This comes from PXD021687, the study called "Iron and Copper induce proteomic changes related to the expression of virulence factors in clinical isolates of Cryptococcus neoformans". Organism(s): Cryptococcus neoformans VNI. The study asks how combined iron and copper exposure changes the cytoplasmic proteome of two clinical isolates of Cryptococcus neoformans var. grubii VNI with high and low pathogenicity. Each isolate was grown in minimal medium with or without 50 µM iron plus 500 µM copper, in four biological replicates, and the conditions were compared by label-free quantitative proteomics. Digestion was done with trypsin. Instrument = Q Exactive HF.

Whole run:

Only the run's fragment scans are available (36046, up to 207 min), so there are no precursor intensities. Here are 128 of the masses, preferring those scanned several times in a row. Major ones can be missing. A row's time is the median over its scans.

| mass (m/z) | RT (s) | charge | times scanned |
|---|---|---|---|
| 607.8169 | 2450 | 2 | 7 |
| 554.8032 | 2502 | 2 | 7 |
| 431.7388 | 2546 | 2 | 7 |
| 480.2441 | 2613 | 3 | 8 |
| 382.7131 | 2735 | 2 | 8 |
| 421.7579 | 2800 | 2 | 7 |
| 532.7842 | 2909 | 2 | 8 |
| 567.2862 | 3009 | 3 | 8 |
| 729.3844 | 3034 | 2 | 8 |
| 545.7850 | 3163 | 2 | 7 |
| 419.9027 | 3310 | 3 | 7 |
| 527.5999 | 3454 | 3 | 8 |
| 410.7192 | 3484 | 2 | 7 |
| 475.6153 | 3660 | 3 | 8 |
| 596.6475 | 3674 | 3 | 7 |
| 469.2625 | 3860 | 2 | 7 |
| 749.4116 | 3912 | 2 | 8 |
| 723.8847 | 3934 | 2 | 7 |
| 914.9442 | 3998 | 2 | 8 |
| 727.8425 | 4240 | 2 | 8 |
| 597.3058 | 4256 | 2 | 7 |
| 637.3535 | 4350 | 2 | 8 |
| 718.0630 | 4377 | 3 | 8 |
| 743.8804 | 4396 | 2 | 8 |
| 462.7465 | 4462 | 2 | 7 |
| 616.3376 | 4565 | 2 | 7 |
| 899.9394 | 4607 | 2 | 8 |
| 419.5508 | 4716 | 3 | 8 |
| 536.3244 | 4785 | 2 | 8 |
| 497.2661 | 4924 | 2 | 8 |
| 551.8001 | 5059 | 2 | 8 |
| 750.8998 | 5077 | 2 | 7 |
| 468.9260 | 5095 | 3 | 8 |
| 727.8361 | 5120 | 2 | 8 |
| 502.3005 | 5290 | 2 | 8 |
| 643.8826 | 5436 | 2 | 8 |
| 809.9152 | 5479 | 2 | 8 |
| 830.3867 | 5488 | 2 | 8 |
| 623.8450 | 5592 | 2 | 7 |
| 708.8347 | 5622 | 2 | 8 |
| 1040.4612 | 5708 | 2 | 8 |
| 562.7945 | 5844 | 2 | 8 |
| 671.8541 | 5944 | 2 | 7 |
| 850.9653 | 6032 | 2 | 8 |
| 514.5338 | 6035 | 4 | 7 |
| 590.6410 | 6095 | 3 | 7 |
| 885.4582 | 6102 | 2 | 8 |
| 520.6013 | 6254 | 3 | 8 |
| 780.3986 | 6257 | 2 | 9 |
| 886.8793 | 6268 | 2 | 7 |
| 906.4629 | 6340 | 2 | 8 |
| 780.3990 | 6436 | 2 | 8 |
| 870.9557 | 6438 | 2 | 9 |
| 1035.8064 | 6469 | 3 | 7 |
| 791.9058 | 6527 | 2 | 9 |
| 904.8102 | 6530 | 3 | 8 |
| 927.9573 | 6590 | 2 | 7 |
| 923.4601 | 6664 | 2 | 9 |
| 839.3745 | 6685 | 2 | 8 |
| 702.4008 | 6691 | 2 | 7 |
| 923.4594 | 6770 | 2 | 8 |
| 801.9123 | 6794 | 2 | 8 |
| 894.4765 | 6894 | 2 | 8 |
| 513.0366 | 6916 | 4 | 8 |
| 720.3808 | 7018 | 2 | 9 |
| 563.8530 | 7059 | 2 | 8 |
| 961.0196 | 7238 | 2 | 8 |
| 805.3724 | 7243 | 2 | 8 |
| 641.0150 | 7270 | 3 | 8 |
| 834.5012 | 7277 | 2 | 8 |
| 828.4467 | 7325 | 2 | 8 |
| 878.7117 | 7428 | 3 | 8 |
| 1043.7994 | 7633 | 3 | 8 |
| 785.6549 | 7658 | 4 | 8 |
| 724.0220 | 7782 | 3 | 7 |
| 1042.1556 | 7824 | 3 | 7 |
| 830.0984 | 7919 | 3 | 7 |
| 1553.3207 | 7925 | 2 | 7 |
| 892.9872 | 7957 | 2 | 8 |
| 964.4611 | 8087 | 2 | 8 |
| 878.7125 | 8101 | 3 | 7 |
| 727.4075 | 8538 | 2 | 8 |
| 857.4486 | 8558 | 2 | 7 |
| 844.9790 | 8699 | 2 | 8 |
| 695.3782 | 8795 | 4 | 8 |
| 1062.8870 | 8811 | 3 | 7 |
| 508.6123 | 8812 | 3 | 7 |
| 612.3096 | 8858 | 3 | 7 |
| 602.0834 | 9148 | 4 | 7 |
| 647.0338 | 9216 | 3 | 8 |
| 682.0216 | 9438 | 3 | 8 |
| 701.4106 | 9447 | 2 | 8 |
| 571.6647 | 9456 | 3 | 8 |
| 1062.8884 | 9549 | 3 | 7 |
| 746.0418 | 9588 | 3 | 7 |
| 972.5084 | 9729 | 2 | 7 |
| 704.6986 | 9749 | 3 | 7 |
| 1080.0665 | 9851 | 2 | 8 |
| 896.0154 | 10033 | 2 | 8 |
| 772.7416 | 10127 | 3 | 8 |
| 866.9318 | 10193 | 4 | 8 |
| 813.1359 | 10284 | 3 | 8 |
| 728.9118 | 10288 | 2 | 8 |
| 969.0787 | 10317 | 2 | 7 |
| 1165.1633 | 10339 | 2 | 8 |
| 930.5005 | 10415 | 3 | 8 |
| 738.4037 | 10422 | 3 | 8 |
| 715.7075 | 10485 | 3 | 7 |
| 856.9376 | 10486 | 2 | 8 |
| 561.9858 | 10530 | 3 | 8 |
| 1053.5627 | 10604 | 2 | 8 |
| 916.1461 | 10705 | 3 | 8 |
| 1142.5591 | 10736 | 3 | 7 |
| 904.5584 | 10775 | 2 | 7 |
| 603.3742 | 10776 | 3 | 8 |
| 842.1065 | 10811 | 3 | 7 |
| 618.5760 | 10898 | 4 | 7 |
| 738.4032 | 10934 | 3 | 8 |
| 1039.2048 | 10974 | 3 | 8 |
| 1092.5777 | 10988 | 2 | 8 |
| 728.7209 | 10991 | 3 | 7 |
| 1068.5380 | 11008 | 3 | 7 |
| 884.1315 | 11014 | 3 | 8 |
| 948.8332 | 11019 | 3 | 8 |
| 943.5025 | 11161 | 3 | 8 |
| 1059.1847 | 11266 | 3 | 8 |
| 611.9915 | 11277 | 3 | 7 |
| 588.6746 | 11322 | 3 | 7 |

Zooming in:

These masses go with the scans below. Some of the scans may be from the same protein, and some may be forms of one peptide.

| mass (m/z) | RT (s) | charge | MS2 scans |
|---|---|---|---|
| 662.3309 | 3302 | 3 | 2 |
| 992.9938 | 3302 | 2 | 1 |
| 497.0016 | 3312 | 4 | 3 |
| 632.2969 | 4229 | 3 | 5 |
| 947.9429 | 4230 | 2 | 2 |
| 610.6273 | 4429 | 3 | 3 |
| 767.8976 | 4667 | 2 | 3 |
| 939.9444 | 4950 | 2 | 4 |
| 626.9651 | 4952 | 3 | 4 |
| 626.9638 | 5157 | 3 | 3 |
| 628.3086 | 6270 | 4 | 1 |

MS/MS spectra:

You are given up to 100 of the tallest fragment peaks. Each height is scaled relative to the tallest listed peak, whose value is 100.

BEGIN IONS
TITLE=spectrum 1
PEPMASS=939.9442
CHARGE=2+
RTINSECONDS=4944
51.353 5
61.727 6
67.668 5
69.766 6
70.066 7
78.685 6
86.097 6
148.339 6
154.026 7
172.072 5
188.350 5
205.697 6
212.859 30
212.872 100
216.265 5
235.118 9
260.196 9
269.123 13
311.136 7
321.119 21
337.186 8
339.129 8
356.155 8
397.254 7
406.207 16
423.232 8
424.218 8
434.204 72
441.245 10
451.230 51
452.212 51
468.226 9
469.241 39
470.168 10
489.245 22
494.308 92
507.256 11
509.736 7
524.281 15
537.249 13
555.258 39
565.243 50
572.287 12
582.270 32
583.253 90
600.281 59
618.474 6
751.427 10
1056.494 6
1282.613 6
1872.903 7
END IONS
Peak annotations: 260.196 = y2 +IK, 397.254 = y3 +H, 494.308 = y4 +P, 751.427 = y6 +AW, 172.072 = b2 +NG, 269.123 = b3 +P, 356.155 = b4 +S, 469.241 = b5 +L, 600.281 = b6 +M, 339.129 = b4-NH3, 451.230 = b5-H2O, 452.212 = b5-NH3, 582.270 = b6-H2O, 583.253 = b6-NH3, 441.245 = a5, 572.287 = a6, 235.118 = int PH, 70.066 = immonium P, 86.097 = immonium L/I
Top candidate: NGPSLMPGGSDDAWPHIK (prob. 0.99)

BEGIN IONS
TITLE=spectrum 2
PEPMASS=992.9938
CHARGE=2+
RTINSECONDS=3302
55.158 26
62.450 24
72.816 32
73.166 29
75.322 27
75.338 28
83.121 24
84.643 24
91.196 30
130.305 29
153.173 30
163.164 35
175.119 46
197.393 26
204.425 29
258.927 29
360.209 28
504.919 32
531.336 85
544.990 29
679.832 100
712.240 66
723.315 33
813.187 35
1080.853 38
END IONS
Peak annotations: 175.119 = y1 +R, 531.336 = y4 +SIR, 679.832 = y12^2+
Top candidate: GDIIIDGGNSHYPDSIRR (prob. 0.60); or other (prob. 0.40)

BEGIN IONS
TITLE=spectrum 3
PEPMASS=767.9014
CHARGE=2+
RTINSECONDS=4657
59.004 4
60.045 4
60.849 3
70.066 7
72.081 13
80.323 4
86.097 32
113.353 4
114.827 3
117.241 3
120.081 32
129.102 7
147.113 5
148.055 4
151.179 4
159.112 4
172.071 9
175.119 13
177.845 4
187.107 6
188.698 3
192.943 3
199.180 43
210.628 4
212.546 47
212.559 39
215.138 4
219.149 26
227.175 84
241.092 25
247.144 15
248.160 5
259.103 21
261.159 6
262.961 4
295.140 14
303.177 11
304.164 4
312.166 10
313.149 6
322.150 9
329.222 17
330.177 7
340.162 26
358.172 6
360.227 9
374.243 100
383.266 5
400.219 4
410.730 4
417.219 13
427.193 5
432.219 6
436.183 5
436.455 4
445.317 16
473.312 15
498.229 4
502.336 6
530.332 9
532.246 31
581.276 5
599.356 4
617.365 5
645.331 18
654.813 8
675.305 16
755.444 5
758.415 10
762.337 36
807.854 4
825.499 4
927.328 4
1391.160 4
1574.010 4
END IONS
Peak annotations: 175.119 = y1 +R, 303.177 = y3 +GA, 432.219 = y4 +E, 675.305 = y7 +GGE, 762.337 = y8 +S, 581.276 = y13^2+, 654.813 = y14^2+ +F, 227.175 = b2 +LL, 374.243 = b3 +F, 473.312 = b4 +V, 530.332 = b5 +G, 617.365 = b6 +S, 599.356 = b6-H2O, 755.444 = b8-H2O, 199.180 = a2, 445.317 = a4, 502.336 = a5, 159.112 = int VS-CO, 187.107 = int VS, 219.149 = int FV-CO, 247.144 = int FV, 261.159 = int LF, 304.164 = int FVG, 360.227 = int LFV, 60.045 = immonium S, 72.081 = immonium V, 86.097 = immonium L/I, 120.081 = immonium F
Top candidate: LLFVGSGVSGGEEGAR (prob. 0.90)

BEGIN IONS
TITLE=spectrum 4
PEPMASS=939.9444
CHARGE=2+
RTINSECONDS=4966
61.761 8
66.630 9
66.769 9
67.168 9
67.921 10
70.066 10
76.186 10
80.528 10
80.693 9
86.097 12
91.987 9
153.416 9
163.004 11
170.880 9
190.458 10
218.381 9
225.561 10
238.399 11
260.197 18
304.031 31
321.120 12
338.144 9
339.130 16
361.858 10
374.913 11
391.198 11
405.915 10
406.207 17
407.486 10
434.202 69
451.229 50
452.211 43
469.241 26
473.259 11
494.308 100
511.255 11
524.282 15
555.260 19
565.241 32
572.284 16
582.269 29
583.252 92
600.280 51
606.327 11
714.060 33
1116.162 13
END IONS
Same precursor as scan 1 and at about the same time. Shared peaks include scan 1's b5, b6, y2 and y4.
Peak annotations: 260.197 = y2 +IK, 494.308 = y4 +PH, 469.241 = b5, 600.280 = b6 +M, 338.144 = b4-H2O, 339.130 = b4-NH3, 451.229 = b5-H2O, 452.211 = b5-NH3, 582.269 = b6-H2O, 583.252 = b6-NH3, 572.284 = a6, 70.066 = immonium P, 86.097 = immonium L/I
Top candidate: NGPSLMPGGSDDAWPHIK (prob. 0.60); or other (prob. 0.40)

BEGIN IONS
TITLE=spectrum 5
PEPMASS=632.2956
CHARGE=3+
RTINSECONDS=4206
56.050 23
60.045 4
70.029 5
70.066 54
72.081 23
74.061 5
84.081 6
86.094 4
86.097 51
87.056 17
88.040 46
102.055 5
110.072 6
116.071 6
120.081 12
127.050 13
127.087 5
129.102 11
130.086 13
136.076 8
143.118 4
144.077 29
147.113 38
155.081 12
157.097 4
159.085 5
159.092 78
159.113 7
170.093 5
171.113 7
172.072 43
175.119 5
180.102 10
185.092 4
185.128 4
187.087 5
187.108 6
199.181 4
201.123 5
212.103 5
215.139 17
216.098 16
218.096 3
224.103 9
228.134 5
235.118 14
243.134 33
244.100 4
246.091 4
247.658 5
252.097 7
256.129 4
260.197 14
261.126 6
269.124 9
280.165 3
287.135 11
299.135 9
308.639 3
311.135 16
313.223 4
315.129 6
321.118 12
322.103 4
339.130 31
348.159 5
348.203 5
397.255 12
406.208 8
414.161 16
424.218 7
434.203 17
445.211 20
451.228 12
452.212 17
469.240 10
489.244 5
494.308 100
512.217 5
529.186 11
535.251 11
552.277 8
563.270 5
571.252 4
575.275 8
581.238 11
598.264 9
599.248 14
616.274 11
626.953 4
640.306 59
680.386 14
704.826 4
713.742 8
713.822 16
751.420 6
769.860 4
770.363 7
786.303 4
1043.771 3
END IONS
Relative to scan 1, the neutral mass is about 15.99 Da heavier. Recurring here: that scan's b2, b3, b5, y2, y3, y4 and y6. Shifted by that mass: that scan's b6 to 616.274.
Peak annotations: 147.113 = y1 +K, 74.061 = y1^2+, 260.197 = y2 +I, 397.255 = y3 +H, 494.308 = y4 +P, 247.658 = y4^2+, 680.386 = y5 +W, 751.420 = y6 +A, 563.270 = y10^2+, 640.306 = y12^2+ +PG, 713.822 = y13^2+ +M(ox), 575.275 = y16^3+ +PSL, 172.072 = b2 +NG, 269.124 = b3 +P, 469.240 = b5 +SL, 616.274 = b6 +M(ox), 129.102 = y1-H2O, 130.086 = y1-NH3, 704.826 = y13-H2O^2+, 252.097 = b3-NH3, 339.130 = b4-NH3, 451.228 = b5-H2O, 452.212 = b5-NH3, 552.277 = b6-CH4SO, 598.264 = b6-H2O, 599.248 = b6-NH3, 87.056 = a1, 144.077 = a2, 127.087 = int GP-CO, 155.081 = int GP, 157.097 = int PS-CO, 185.092 = int PS, 201.123 = int SL, 212.103 = int PGG, 235.118 = int PH, 261.126 = int LM(ox), 299.135 = int PGGS, 348.159 = int SLM(ox), 348.203 = int PHI, 414.161 = int PGGSD, 445.211 = int PSLM(ox), 529.186 = int PGGSDD, 60.045 = immonium S, 70.066 = immonium P, 84.081 = immonium K-NH3, 86.097 = immonium L/I, 88.040 = immonium D, 110.072 = immonium H, 159.092 = immonium W
Top candidate: NGPSLM(ox)PGGSDDAWPHIK (prob. 0.99)

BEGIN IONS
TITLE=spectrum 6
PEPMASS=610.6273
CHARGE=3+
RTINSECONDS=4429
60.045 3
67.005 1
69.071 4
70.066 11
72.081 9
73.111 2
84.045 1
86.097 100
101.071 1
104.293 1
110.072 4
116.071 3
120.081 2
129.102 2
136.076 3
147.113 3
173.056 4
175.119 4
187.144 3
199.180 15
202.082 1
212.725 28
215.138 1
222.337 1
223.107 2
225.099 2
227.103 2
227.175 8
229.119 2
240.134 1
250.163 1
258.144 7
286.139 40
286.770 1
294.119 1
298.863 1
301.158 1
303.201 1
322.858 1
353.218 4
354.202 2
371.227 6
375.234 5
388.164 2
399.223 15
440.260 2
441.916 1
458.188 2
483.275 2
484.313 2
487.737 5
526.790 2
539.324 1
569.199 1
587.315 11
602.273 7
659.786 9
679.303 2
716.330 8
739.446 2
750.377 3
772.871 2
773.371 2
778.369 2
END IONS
Peak annotations: 175.119 = y1 +R, 375.234 = y3 +SI, 587.315 = y5 +PD, 750.377 = y6 +Y, 487.737 = y8^2+ +SH, 602.273 = y11^2+ +GGN(deam), 659.786 = y12^2+ +D, 716.330 = y13^2+ +I, 772.871 = y14^2+ +I, 173.056 = b2 +GD, 286.139 = b3 +I, 399.223 = b4 +I, 258.144 = a3, 371.227 = a4, 199.180 = int II-CO, 225.099 = int SH, 227.175 = int II, 229.119 = int DI, 388.164 = int SHY, 60.045 = immonium S, 70.066 = immonium P, 86.097 = immonium L/I, 110.072 = immonium H, 136.076 = immonium Y, 773.371 = y14^2+ 13C
Top candidate: GDIIIDGGN(deam)SHYPDSIR (prob. 0.95)

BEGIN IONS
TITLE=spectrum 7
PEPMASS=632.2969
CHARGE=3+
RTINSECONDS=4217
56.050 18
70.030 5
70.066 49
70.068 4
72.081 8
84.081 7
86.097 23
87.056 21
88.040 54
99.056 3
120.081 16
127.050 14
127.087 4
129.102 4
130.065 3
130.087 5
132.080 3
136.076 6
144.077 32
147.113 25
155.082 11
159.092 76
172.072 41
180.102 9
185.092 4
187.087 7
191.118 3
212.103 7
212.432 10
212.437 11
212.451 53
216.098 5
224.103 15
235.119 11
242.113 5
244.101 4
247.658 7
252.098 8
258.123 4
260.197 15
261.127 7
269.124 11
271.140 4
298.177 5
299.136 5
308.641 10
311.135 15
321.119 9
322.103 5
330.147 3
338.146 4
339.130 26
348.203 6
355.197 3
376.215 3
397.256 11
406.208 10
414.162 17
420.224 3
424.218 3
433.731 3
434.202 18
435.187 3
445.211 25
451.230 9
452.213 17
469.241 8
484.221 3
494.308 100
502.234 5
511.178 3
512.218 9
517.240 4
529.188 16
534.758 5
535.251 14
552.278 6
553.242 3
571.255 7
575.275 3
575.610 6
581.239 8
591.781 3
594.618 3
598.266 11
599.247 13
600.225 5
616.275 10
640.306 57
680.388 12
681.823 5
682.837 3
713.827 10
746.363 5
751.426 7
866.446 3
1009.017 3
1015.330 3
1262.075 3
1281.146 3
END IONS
The same precursor as scan 5 and at about the same time. The peaks in common include that scan's y3, y4, y4^2+, y5, y6, y12^2+, y13^2+ and y16^3+.
Peak annotations: 147.113 = y1 +K, 260.197 = y2 +I, 397.256 = y3 +H, 494.308 = y4 +P, 247.658 = y4^2+, 680.388 = y5 +W, 751.426 = y6 +A, 376.215 = y6^2+, 866.446 = y7 +D, 433.731 = y7^2+, 534.758 = y9^2+ +SD, 591.781 = y11^2+ +GG, 640.306 = y12^2+ +P, 713.827 = y13^2+ +M(ox), 575.275 = y16^3+ +PSL, 172.072 = b2 +NG, 269.124 = b3 +P, 469.241 = b5 +SL, 616.275 = b6 +M(ox), 129.102 = y1-H2O, 130.087 = y1-NH3, 681.823 = y13-CH4SO^2+, 252.098 = b3-NH3, 338.146 = b4-H2O, 339.130 = b4-NH3, 451.230 = b5-H2O, 452.213 = b5-NH3, 552.278 = b6-CH4SO, 598.266 = b6-H2O, 599.247 = b6-NH3, 87.056 = a1, 144.077 = a2, 127.087 = int GP-CO, 155.082 = int GP, 185.092 = int PS, 212.103 = int PGG, 224.103 = int GPS-H2O, 235.119 = int PH, 242.113 = int GPS, 258.123 = int AW, 261.127 = int LM(ox), 298.177 = int PSL, 299.136 = int PGGS, 348.203 = int PHI, 355.197 = int GPSL, 414.162 = int PGGSD, 445.211 = int PSLM(ox), 529.188 = int PGGSDD, 70.066 = immonium P, 84.081 = immonium K-NH3, 86.097 = immonium L/I, 88.040 = immonium D, 159.092 = immonium W, 575.610 = y16^3+ 13C
Top candidate: NGPSLM(ox)PGGSDDAWPHIK (prob. 0.99)

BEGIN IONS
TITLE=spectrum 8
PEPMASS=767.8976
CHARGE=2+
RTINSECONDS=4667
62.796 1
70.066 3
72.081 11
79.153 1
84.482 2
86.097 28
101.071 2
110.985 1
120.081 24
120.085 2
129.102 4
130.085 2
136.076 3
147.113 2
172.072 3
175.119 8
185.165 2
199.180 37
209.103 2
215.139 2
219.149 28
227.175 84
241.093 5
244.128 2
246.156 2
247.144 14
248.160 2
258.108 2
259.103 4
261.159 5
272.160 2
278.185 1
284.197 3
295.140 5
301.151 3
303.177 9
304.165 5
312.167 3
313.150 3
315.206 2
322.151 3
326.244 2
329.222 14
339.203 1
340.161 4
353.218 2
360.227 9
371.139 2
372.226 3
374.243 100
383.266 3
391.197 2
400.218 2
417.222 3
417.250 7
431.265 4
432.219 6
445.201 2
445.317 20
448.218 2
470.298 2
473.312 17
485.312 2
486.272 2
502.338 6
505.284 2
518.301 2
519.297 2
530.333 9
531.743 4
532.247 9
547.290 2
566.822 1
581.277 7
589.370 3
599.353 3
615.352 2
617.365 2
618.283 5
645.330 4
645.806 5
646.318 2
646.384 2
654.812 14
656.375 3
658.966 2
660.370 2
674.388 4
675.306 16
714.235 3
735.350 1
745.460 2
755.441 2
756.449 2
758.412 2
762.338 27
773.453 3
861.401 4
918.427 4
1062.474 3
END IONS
The same precursor as scan 3 and at about the same time. Recurring here: scan 3's b6, y1, y3, y4, y7, y8, y13^2+ and y14^2+.
Peak annotations: 175.119 = y1 +R, 246.156 = y2 +A, 303.177 = y3 +G, 432.219 = y4 +E, 618.283 = y6 +GE, 675.306 = y7 +G, 762.338 = y8 +S, 861.401 = y9 +V, 918.427 = y10 +G, 1062.474 = y12 +GS, 531.743 = y12^2+, 581.277 = y13^2+ +V, 654.812 = y14^2+ +F, 227.175 = b2 +LL, 374.243 = b3 +F, 473.312 = b4 +V, 530.333 = b5 +G, 617.365 = b6 +S, 674.388 = b7 +G, 773.453 = b8 +V, 645.806 = y14-H2O^2+, 599.353 = b6-H2O, 656.375 = b7-H2O, 755.441 = b8-H2O, 199.180 = a2, 445.317 = a4, 502.338 = a5, 589.370 = a6, 745.460 = a8, 219.149 = int FV-CO, 244.128 = int VGS, 247.144 = int FV, 258.108 = int EGA, 261.159 = int LF, 301.151 = int VGSG, 304.165 = int FVG, 360.227 = int LFV, 391.197 = int FVGS, 417.250 = int LFVG, 72.081 = immonium V, 86.097 = immonium L/I, 120.081 = immonium F
Top candidate: LLFVGSGVSGGEEGAR (prob. 0.99)

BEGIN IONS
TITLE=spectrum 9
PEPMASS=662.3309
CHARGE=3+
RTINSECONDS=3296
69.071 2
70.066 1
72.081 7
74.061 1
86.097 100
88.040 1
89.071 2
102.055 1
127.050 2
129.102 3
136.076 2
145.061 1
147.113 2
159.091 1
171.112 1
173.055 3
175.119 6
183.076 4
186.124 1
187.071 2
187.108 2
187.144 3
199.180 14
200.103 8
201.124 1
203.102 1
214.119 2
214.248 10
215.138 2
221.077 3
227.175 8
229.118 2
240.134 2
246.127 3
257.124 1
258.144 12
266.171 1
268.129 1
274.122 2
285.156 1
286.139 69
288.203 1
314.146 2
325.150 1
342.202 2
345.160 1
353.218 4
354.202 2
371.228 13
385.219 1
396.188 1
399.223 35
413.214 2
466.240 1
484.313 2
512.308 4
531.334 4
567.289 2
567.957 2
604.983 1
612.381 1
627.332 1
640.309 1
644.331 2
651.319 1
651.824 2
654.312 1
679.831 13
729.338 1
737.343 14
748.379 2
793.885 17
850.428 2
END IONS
Against scan 6, the neutral mass is about 155.11 Da heavier. Shared peaks include scan 6's b2, b3, b4 and y1. Moved by the same mass, divided by the ion's charge: that scan's y11^2+ to 679.831 (y12^2+ here), y12^2+ to 737.343 (y13^2+ here), y13^2+ to 793.885 (y14^2+ here), y14^2+ to 850.428 (y15^2+ here).
Peak annotations: 175.119 = y1 +R, 531.334 = y4 +SIR, 266.171 = y4^2+, 651.319 = y11^2+, 679.831 = y12^2+ +G, 737.343 = y13^2+ +D, 793.885 = y14^2+ +I, 850.428 = y15^2+ +I, 567.289 = y15^3+, 604.983 = y16^3+ +I, 173.055 = b2 +GD, 286.139 = b3 +I, 399.223 = b4 +I, 512.308 = b5 +I, 627.332 = b6 +D, 268.129 = b3-H2O, 145.061 = a2, 258.144 = a3, 371.228 = a4, 484.313 = a5, 199.180 = int II-CO, 201.124 = int SI, 227.175 = int II, 229.118 = int DI, 342.202 = int DII, 70.066 = immonium P, 86.097 = immonium L/I, 88.040 = immonium D, 136.076 = immonium Y
Top candidate: GDIIIDGGNSHYPDSIRR (prob. 0.90)

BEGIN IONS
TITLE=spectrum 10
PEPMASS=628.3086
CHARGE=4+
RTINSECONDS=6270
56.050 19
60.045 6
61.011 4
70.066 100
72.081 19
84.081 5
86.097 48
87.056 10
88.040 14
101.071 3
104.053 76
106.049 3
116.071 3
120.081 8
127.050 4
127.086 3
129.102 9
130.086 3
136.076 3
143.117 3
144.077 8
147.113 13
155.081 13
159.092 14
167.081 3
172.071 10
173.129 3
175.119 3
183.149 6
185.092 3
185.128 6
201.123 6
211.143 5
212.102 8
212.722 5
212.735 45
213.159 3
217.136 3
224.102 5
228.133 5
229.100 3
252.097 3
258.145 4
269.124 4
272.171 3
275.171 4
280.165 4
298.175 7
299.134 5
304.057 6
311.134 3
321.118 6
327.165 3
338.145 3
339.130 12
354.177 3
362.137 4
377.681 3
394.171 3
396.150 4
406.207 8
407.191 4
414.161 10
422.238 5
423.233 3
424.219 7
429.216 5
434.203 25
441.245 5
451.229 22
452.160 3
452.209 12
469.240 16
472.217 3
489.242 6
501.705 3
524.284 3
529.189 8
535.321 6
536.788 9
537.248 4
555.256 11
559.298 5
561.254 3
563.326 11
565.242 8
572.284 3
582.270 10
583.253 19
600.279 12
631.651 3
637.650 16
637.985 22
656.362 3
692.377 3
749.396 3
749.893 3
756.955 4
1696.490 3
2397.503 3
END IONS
Against scan 1, this peptide measures about 631.33 Da heavier. Recurring here: that scan's b2, b3, b5 and b6.
Peak annotations: 147.113 = y1 +K, 275.171 = y2 +Q, 422.238 = y3 +F, 535.321 = y4 +I, 563.326 = y9^2+, 656.362 = y10^2+ +W, 749.396 = y12^2+ +DA, 637.650 = y17^3+, 172.071 = b2 +NG, 269.124 = b3 +P, 469.240 = b5 +SL, 600.279 = b6 +M, 129.102 = y1-H2O, 130.086 = y1-NH3, 258.145 = y2-NH3, 252.097 = b3-NH3, 338.145 = b4-H2O, 339.130 = b4-NH3, 451.229 = b5-H2O, 452.209 = b5-NH3, 582.270 = b6-H2O, 583.253 = b6-NH3, 87.056 = a1, 144.077 = a2, 441.245 = a5, 572.284 = a6, 127.086 = int GP-CO, 155.081 = int GP, 167.081 = int PS-H2O, 173.129 = int SL-CO, 185.092 = int PS, 201.123 = int SL, 212.102 = int PGG, 229.100 = int MP, 280.165 = int PSL-H2O, 298.175 = int PSL, 299.134 = int PGGS, 414.161 = int PGGSD, 429.216 = int PSLM, 529.189 = int PGGSDD, 60.045 = immonium S, 70.066 = immonium P, 84.081 = immonium K-NH3, 86.097 = immonium L/I, 88.040 = immonium D, 101.071 = immonium Q, 104.053 = immonium M, 120.081 = immonium F, 159.092 = immonium W, 637.985 = y17^3+ 13C, 749.893 = y12^2+ 13C
Top candidate: NGPSLMPGGSDDAWPHIKDIFQK (prob. 0.99)

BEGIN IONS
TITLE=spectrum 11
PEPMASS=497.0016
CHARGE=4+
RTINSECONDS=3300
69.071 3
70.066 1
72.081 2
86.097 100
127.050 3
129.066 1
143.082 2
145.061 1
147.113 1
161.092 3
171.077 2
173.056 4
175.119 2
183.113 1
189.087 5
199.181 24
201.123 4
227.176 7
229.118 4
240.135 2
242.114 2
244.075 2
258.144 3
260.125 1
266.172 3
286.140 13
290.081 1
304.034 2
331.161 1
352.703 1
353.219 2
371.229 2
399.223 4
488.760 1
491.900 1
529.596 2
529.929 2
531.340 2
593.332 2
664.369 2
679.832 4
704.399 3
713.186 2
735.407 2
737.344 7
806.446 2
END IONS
The same neutral mass as scan 9, at another charge and at about the same time. Recurring here: that scan's b2, b3, b4, y1, y4, y4^2+, y12^2+ and y13^2+.
Peak annotations: 175.119 = y1 +R, 531.340 = y4 +SIR, 266.172 = y4^2+, 679.832 = y12^2+, 737.344 = y13^2+ +D, 491.900 = y13^3+, 529.596 = y14^3+ +I, 173.056 = b2 +GD, 286.140 = b3 +I, 399.223 = b4 +I, 145.061 = a2, 258.144 = a3, 371.229 = a4, 183.113 = int SI-H2O, 199.181 = int II-CO, 201.123 = int SI, 227.176 = int II, 229.118 = int DI, 70.066 = immonium P, 86.097 = immonium L/I, 529.929 = y14^3+ 13C
Top candidate: GDIIIDGGNSHYPDSIRR (prob. 0.90)

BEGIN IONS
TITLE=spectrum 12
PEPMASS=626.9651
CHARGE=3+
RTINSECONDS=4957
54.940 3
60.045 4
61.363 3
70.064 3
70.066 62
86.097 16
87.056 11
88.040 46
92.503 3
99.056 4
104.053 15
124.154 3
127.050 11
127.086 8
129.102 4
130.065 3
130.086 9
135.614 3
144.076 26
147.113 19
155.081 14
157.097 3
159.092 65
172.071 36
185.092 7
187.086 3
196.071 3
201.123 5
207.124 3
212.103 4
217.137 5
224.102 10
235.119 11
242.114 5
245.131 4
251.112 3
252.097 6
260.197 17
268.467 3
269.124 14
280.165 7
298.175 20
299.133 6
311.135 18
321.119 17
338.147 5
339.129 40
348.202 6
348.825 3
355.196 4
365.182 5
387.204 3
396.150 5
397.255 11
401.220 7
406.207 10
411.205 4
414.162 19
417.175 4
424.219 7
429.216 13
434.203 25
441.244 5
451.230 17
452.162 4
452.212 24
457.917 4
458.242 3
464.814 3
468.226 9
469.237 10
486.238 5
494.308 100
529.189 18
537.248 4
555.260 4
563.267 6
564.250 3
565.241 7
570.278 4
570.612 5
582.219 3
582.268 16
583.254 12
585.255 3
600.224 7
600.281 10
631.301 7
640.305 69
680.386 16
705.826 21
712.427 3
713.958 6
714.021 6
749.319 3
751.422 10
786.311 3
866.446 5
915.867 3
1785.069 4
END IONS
The same neutral mass as scan 1, in a different charge state and at about the same time. The peaks in common include that scan's b2, b3, b5, b6, y2, y3, y4 and y6.
Peak annotations: 147.113 = y1 +K, 260.197 = y2 +I, 397.255 = y3 +H, 494.308 = y4 +P, 680.386 = y5 +W, 751.422 = y6 +A, 866.446 = y7 +D, 563.267 = y10^2+ +GSD, 640.305 = y12^2+ +PG, 705.826 = y13^2+ +M, 172.071 = b2 +NG, 269.124 = b3 +P, 469.237 = b5 +SL, 600.281 = b6 +M, 129.102 = y1-H2O, 130.086 = y1-NH3, 631.301 = y12-H2O^2+, 251.112 = b3-H2O, 252.097 = b3-NH3, 338.147 = b4-H2O, 339.129 = b4-NH3, 451.230 = b5-H2O, 452.212 = b5-NH3, 582.268 = b6-H2O, 583.254 = b6-NH3, 87.056 = a1, 144.076 = a2, 441.244 = a5, 127.086 = int GP-CO, 155.081 = int GP, 157.097 = int PS-CO, 185.092 = int PS, 201.123 = int SL, 207.124 = int PH-CO, 212.103 = int PGG, 217.137 = int LM-CO, 224.102 = int GPS-H2O, 235.119 = int PH, 242.114 = int GPS, 245.131 = int LM, 280.165 = int PSL-H2O, 298.175 = int PSL, 299.133 = int PGGS, 348.202 = int PHI, 355.196 = int GPSL, 414.162 = int PGGSD, 429.216 = int PSLM, 529.189 = int PGGSDD, 60.045 = immonium S, 70.066 = immonium P, 86.097 = immonium L/I, 88.040 = immonium D, 104.053 = immonium M, 159.092 = immonium W
Top candidate: NGPSLMPGGSDDAWPHIK (prob. 0.99)

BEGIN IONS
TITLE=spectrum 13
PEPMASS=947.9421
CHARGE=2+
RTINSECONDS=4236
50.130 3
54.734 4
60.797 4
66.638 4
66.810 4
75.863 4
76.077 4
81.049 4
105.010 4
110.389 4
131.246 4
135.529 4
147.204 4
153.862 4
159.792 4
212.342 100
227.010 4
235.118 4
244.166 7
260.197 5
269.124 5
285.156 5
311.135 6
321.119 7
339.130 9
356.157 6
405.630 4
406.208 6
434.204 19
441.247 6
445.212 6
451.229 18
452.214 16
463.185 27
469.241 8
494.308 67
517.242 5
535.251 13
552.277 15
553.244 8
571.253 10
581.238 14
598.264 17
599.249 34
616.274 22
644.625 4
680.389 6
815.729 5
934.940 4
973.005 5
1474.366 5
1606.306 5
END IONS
Same neutral mass as scan 7, in a different charge state and at about the same time. The peaks in common include that scan's b3, b5, b6, y2, y4 and y5.
Peak annotations: 260.197 = y2 +IK, 494.308 = y4 +PH, 680.389 = y5 +W, 269.124 = b3 +NGP, 356.157 = b4 +S, 469.241 = b5 +L, 616.274 = b6 +M(ox), 339.130 = b4-NH3, 451.229 = b5-H2O, 452.214 = b5-NH3, 552.277 = b6-CH4SO, 598.264 = b6-H2O, 599.249 = b6-NH3, 441.247 = a5, 445.212 = int PSLM(ox)
Top candidate: NGPSLM(ox)PGGSDDAWPHIK (prob. 0.90)

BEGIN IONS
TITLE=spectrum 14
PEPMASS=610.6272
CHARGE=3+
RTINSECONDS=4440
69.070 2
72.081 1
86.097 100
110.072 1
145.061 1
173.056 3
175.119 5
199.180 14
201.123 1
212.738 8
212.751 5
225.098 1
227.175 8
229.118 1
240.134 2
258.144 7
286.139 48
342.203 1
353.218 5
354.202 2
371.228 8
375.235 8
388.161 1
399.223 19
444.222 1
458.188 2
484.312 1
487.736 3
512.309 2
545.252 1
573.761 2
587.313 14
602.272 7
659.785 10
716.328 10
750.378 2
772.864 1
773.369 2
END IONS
Same precursor as scan 6 and at about the same time. The peaks in common include that scan's y3, y5, y6, y8^2+, y11^2+, y12^2+, y13^2+ and y14^2+.
Peak annotations: 175.119 = y1 +R, 375.235 = y3 +SI, 587.313 = y5 +PD, 750.378 = y6 +Y, 444.222 = y7^2+ +H, 487.736 = y8^2+ +S, 545.252 = y9^2+ +N(deam), 573.761 = y10^2+ +G, 602.272 = y11^2+ +G, 659.785 = y12^2+ +D, 716.328 = y13^2+ +I, 772.864 = y14^2+ +I, 173.056 = b2 +GD, 286.139 = b3 +I, 399.223 = b4 +I, 512.309 = b5 +I, 145.061 = a2, 258.144 = a3, 371.228 = a4, 484.312 = a5, 199.180 = int II-CO, 201.123 = int SI, 225.098 = int SH, 227.175 = int II, 229.118 = int DI, 342.203 = int DII, 388.161 = int SHY, 86.097 = immonium L/I, 110.072 = immonium H, 773.369 = y14^2+ 13C
Top candidate: GDIIIDGGN(deam)SHYPDSIR (prob. 0.99)

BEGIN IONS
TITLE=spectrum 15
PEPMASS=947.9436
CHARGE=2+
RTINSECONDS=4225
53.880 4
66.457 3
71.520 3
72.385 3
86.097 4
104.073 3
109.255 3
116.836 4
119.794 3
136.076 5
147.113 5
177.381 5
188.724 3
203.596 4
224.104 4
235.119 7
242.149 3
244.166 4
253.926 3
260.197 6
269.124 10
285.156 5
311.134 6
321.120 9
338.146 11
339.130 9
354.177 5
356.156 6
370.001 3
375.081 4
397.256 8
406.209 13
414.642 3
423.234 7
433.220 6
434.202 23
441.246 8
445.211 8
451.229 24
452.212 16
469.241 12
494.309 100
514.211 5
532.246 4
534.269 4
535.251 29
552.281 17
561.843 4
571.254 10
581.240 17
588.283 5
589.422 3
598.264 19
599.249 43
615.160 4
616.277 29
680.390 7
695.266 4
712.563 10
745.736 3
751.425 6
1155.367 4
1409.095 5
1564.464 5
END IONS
The same precursor as scan 13 and at about the same time. Shared peaks include scan 13's b3, b4, b5, b6, y2, y4 and y5.
Peak annotations: 147.113 = y1 +K, 260.197 = y2 +I, 397.256 = y3 +H, 494.309 = y4 +P, 680.390 = y5 +W, 751.425 = y6 +A, 269.124 = b3 +NGP, 356.156 = b4 +S, 469.241 = b5 +L, 616.277 = b6 +M(ox), 338.146 = b4-H2O, 339.130 = b4-NH3, 451.229 = b5-H2O, 452.212 = b5-NH3, 552.281 = b6-CH4SO, 598.264 = b6-H2O, 599.249 = b6-NH3, 441.246 = a5, 588.283 = a6, 235.119 = int PH, 445.211 = int PSLM(ox), 86.097 = immonium L/I
Top candidate: NGPSLM(ox)PGGSDDAWPHIK (prob. 0.99)

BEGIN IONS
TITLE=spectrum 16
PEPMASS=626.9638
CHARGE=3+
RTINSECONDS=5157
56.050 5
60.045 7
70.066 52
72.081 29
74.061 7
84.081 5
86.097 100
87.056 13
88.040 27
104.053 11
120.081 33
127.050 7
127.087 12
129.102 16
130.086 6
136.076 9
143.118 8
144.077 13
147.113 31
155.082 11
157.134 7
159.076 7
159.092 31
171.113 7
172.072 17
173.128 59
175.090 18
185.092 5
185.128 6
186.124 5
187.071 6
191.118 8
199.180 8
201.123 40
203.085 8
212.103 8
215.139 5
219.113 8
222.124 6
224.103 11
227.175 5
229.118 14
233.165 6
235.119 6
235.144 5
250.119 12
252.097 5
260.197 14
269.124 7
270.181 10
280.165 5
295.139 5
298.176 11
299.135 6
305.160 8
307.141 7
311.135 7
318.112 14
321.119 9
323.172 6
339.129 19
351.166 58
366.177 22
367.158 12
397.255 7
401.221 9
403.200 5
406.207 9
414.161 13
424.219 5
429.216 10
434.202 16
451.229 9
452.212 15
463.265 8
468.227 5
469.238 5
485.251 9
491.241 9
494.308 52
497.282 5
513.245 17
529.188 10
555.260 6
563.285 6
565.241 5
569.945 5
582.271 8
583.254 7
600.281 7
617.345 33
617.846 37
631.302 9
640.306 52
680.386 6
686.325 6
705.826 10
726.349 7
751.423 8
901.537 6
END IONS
Same precursor as scan 12, but 3 min later. The peaks in common include scan 12's y1, y2, y3, y4, y5, y6, y12^2+ and y13^2+.
Peak annotations: 147.113 = y1 +K, 74.061 = y1^2+, 260.197 = y2 +I, 397.255 = y3 +H, 494.308 = y4 +P, 680.386 = y5 +W, 751.423 = y6 +A, 491.241 = y8^2+ +DD, 640.306 = y12^2+, 705.826 = y13^2+ +M, 569.945 = y16^3+ +PSL, 172.072 = b2 +NG, 269.124 = b3 +P, 469.238 = b5 +SL, 600.281 = b6 +M, 129.102 = y1-H2O, 130.086 = y1-NH3, 631.302 = y12-H2O^2+, 252.097 = b3-NH3, 339.129 = b4-NH3, 451.229 = b5-H2O, 452.212 = b5-NH3, 582.271 = b6-H2O, 583.254 = b6-NH3, 87.056 = a1, 144.077 = a2, 212.103 = int PGG, 280.165 = int PSL-H2O, 298.176 = int PSL, 299.135 = int PGGS, 414.161 = int PGGSD, 429.216 = int PSLM, 529.188 = int PGGSDD, 60.045 = immonium S, 70.066 = immonium P, 84.081 = immonium K-NH3, 86.097 = immonium L/I, 88.040 = immonium D, 104.053 = immonium M, 159.092 = immonium W
Top candidate: NGPSLMPGGSDDAWPHIK (prob. 0.99)

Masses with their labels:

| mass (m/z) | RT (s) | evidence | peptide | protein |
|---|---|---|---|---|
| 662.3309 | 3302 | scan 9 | GDIIIDGGNSHYPDSIRR | 6-phosphogluconate dehydrogenase, decarboxylating (J9VI11) |
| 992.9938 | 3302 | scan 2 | GDIIIDGGNSHYPDSIRR (uncertain) | 6-phosphogluconate dehydrogenase, decarboxylating (J9VI11), if the peptide is right |
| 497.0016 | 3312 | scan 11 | GDIIIDGGNSHYPDSIRR | 6-phosphogluconate dehydrogenase, decarboxylating (J9VI11) |
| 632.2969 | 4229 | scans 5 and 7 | NGPSLM(ox)PGGSDDAWPHIK | 6-phosphogluconate dehydrogenase, decarboxylating (J9VI11) |
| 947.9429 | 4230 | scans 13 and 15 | NGPSLM(ox)PGGSDDAWPHIK | 6-phosphogluconate dehydrogenase, decarboxylating (J9VI11) |
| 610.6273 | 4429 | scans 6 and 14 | GDIIIDGGN(deam)SHYPDSIR | 6-phosphogluconate dehydrogenase, decarboxylating (J9VI11) |
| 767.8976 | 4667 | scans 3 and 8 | LLFVGSGVSGGEEGAR | 6-phosphogluconate dehydrogenase, decarboxylating (J9VI11) |
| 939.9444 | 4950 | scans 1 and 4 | NGPSLMPGGSDDAWPHIK | 6-phosphogluconate dehydrogenase, decarboxylating (J9VI11) |
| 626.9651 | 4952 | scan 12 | NGPSLMPGGSDDAWPHIK | 6-phosphogluconate dehydrogenase, decarboxylating (J9VI11) |
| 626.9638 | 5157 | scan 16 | NGPSLMPGGSDDAWPHIK | 6-phosphogluconate dehydrogenase, decarboxylating (J9VI11) |
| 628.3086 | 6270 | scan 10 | NGPSLMPGGSDDAWPHIKDIFQK | 6-phosphogluconate dehydrogenase, decarboxylating (J9VI11) |

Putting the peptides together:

- Scans 1, 3, 5, 6, 7, 8, 9, 10, 11, 12, 13, 14, 15 and 16: 5 peptides of 6-phosphogluconate dehydrogenase, decarboxylating (CNAG_07561, J9VI11). These scans cover residues 97-114 and 123-161 of its 491 residues. Scans 2 and 4 may belong here too.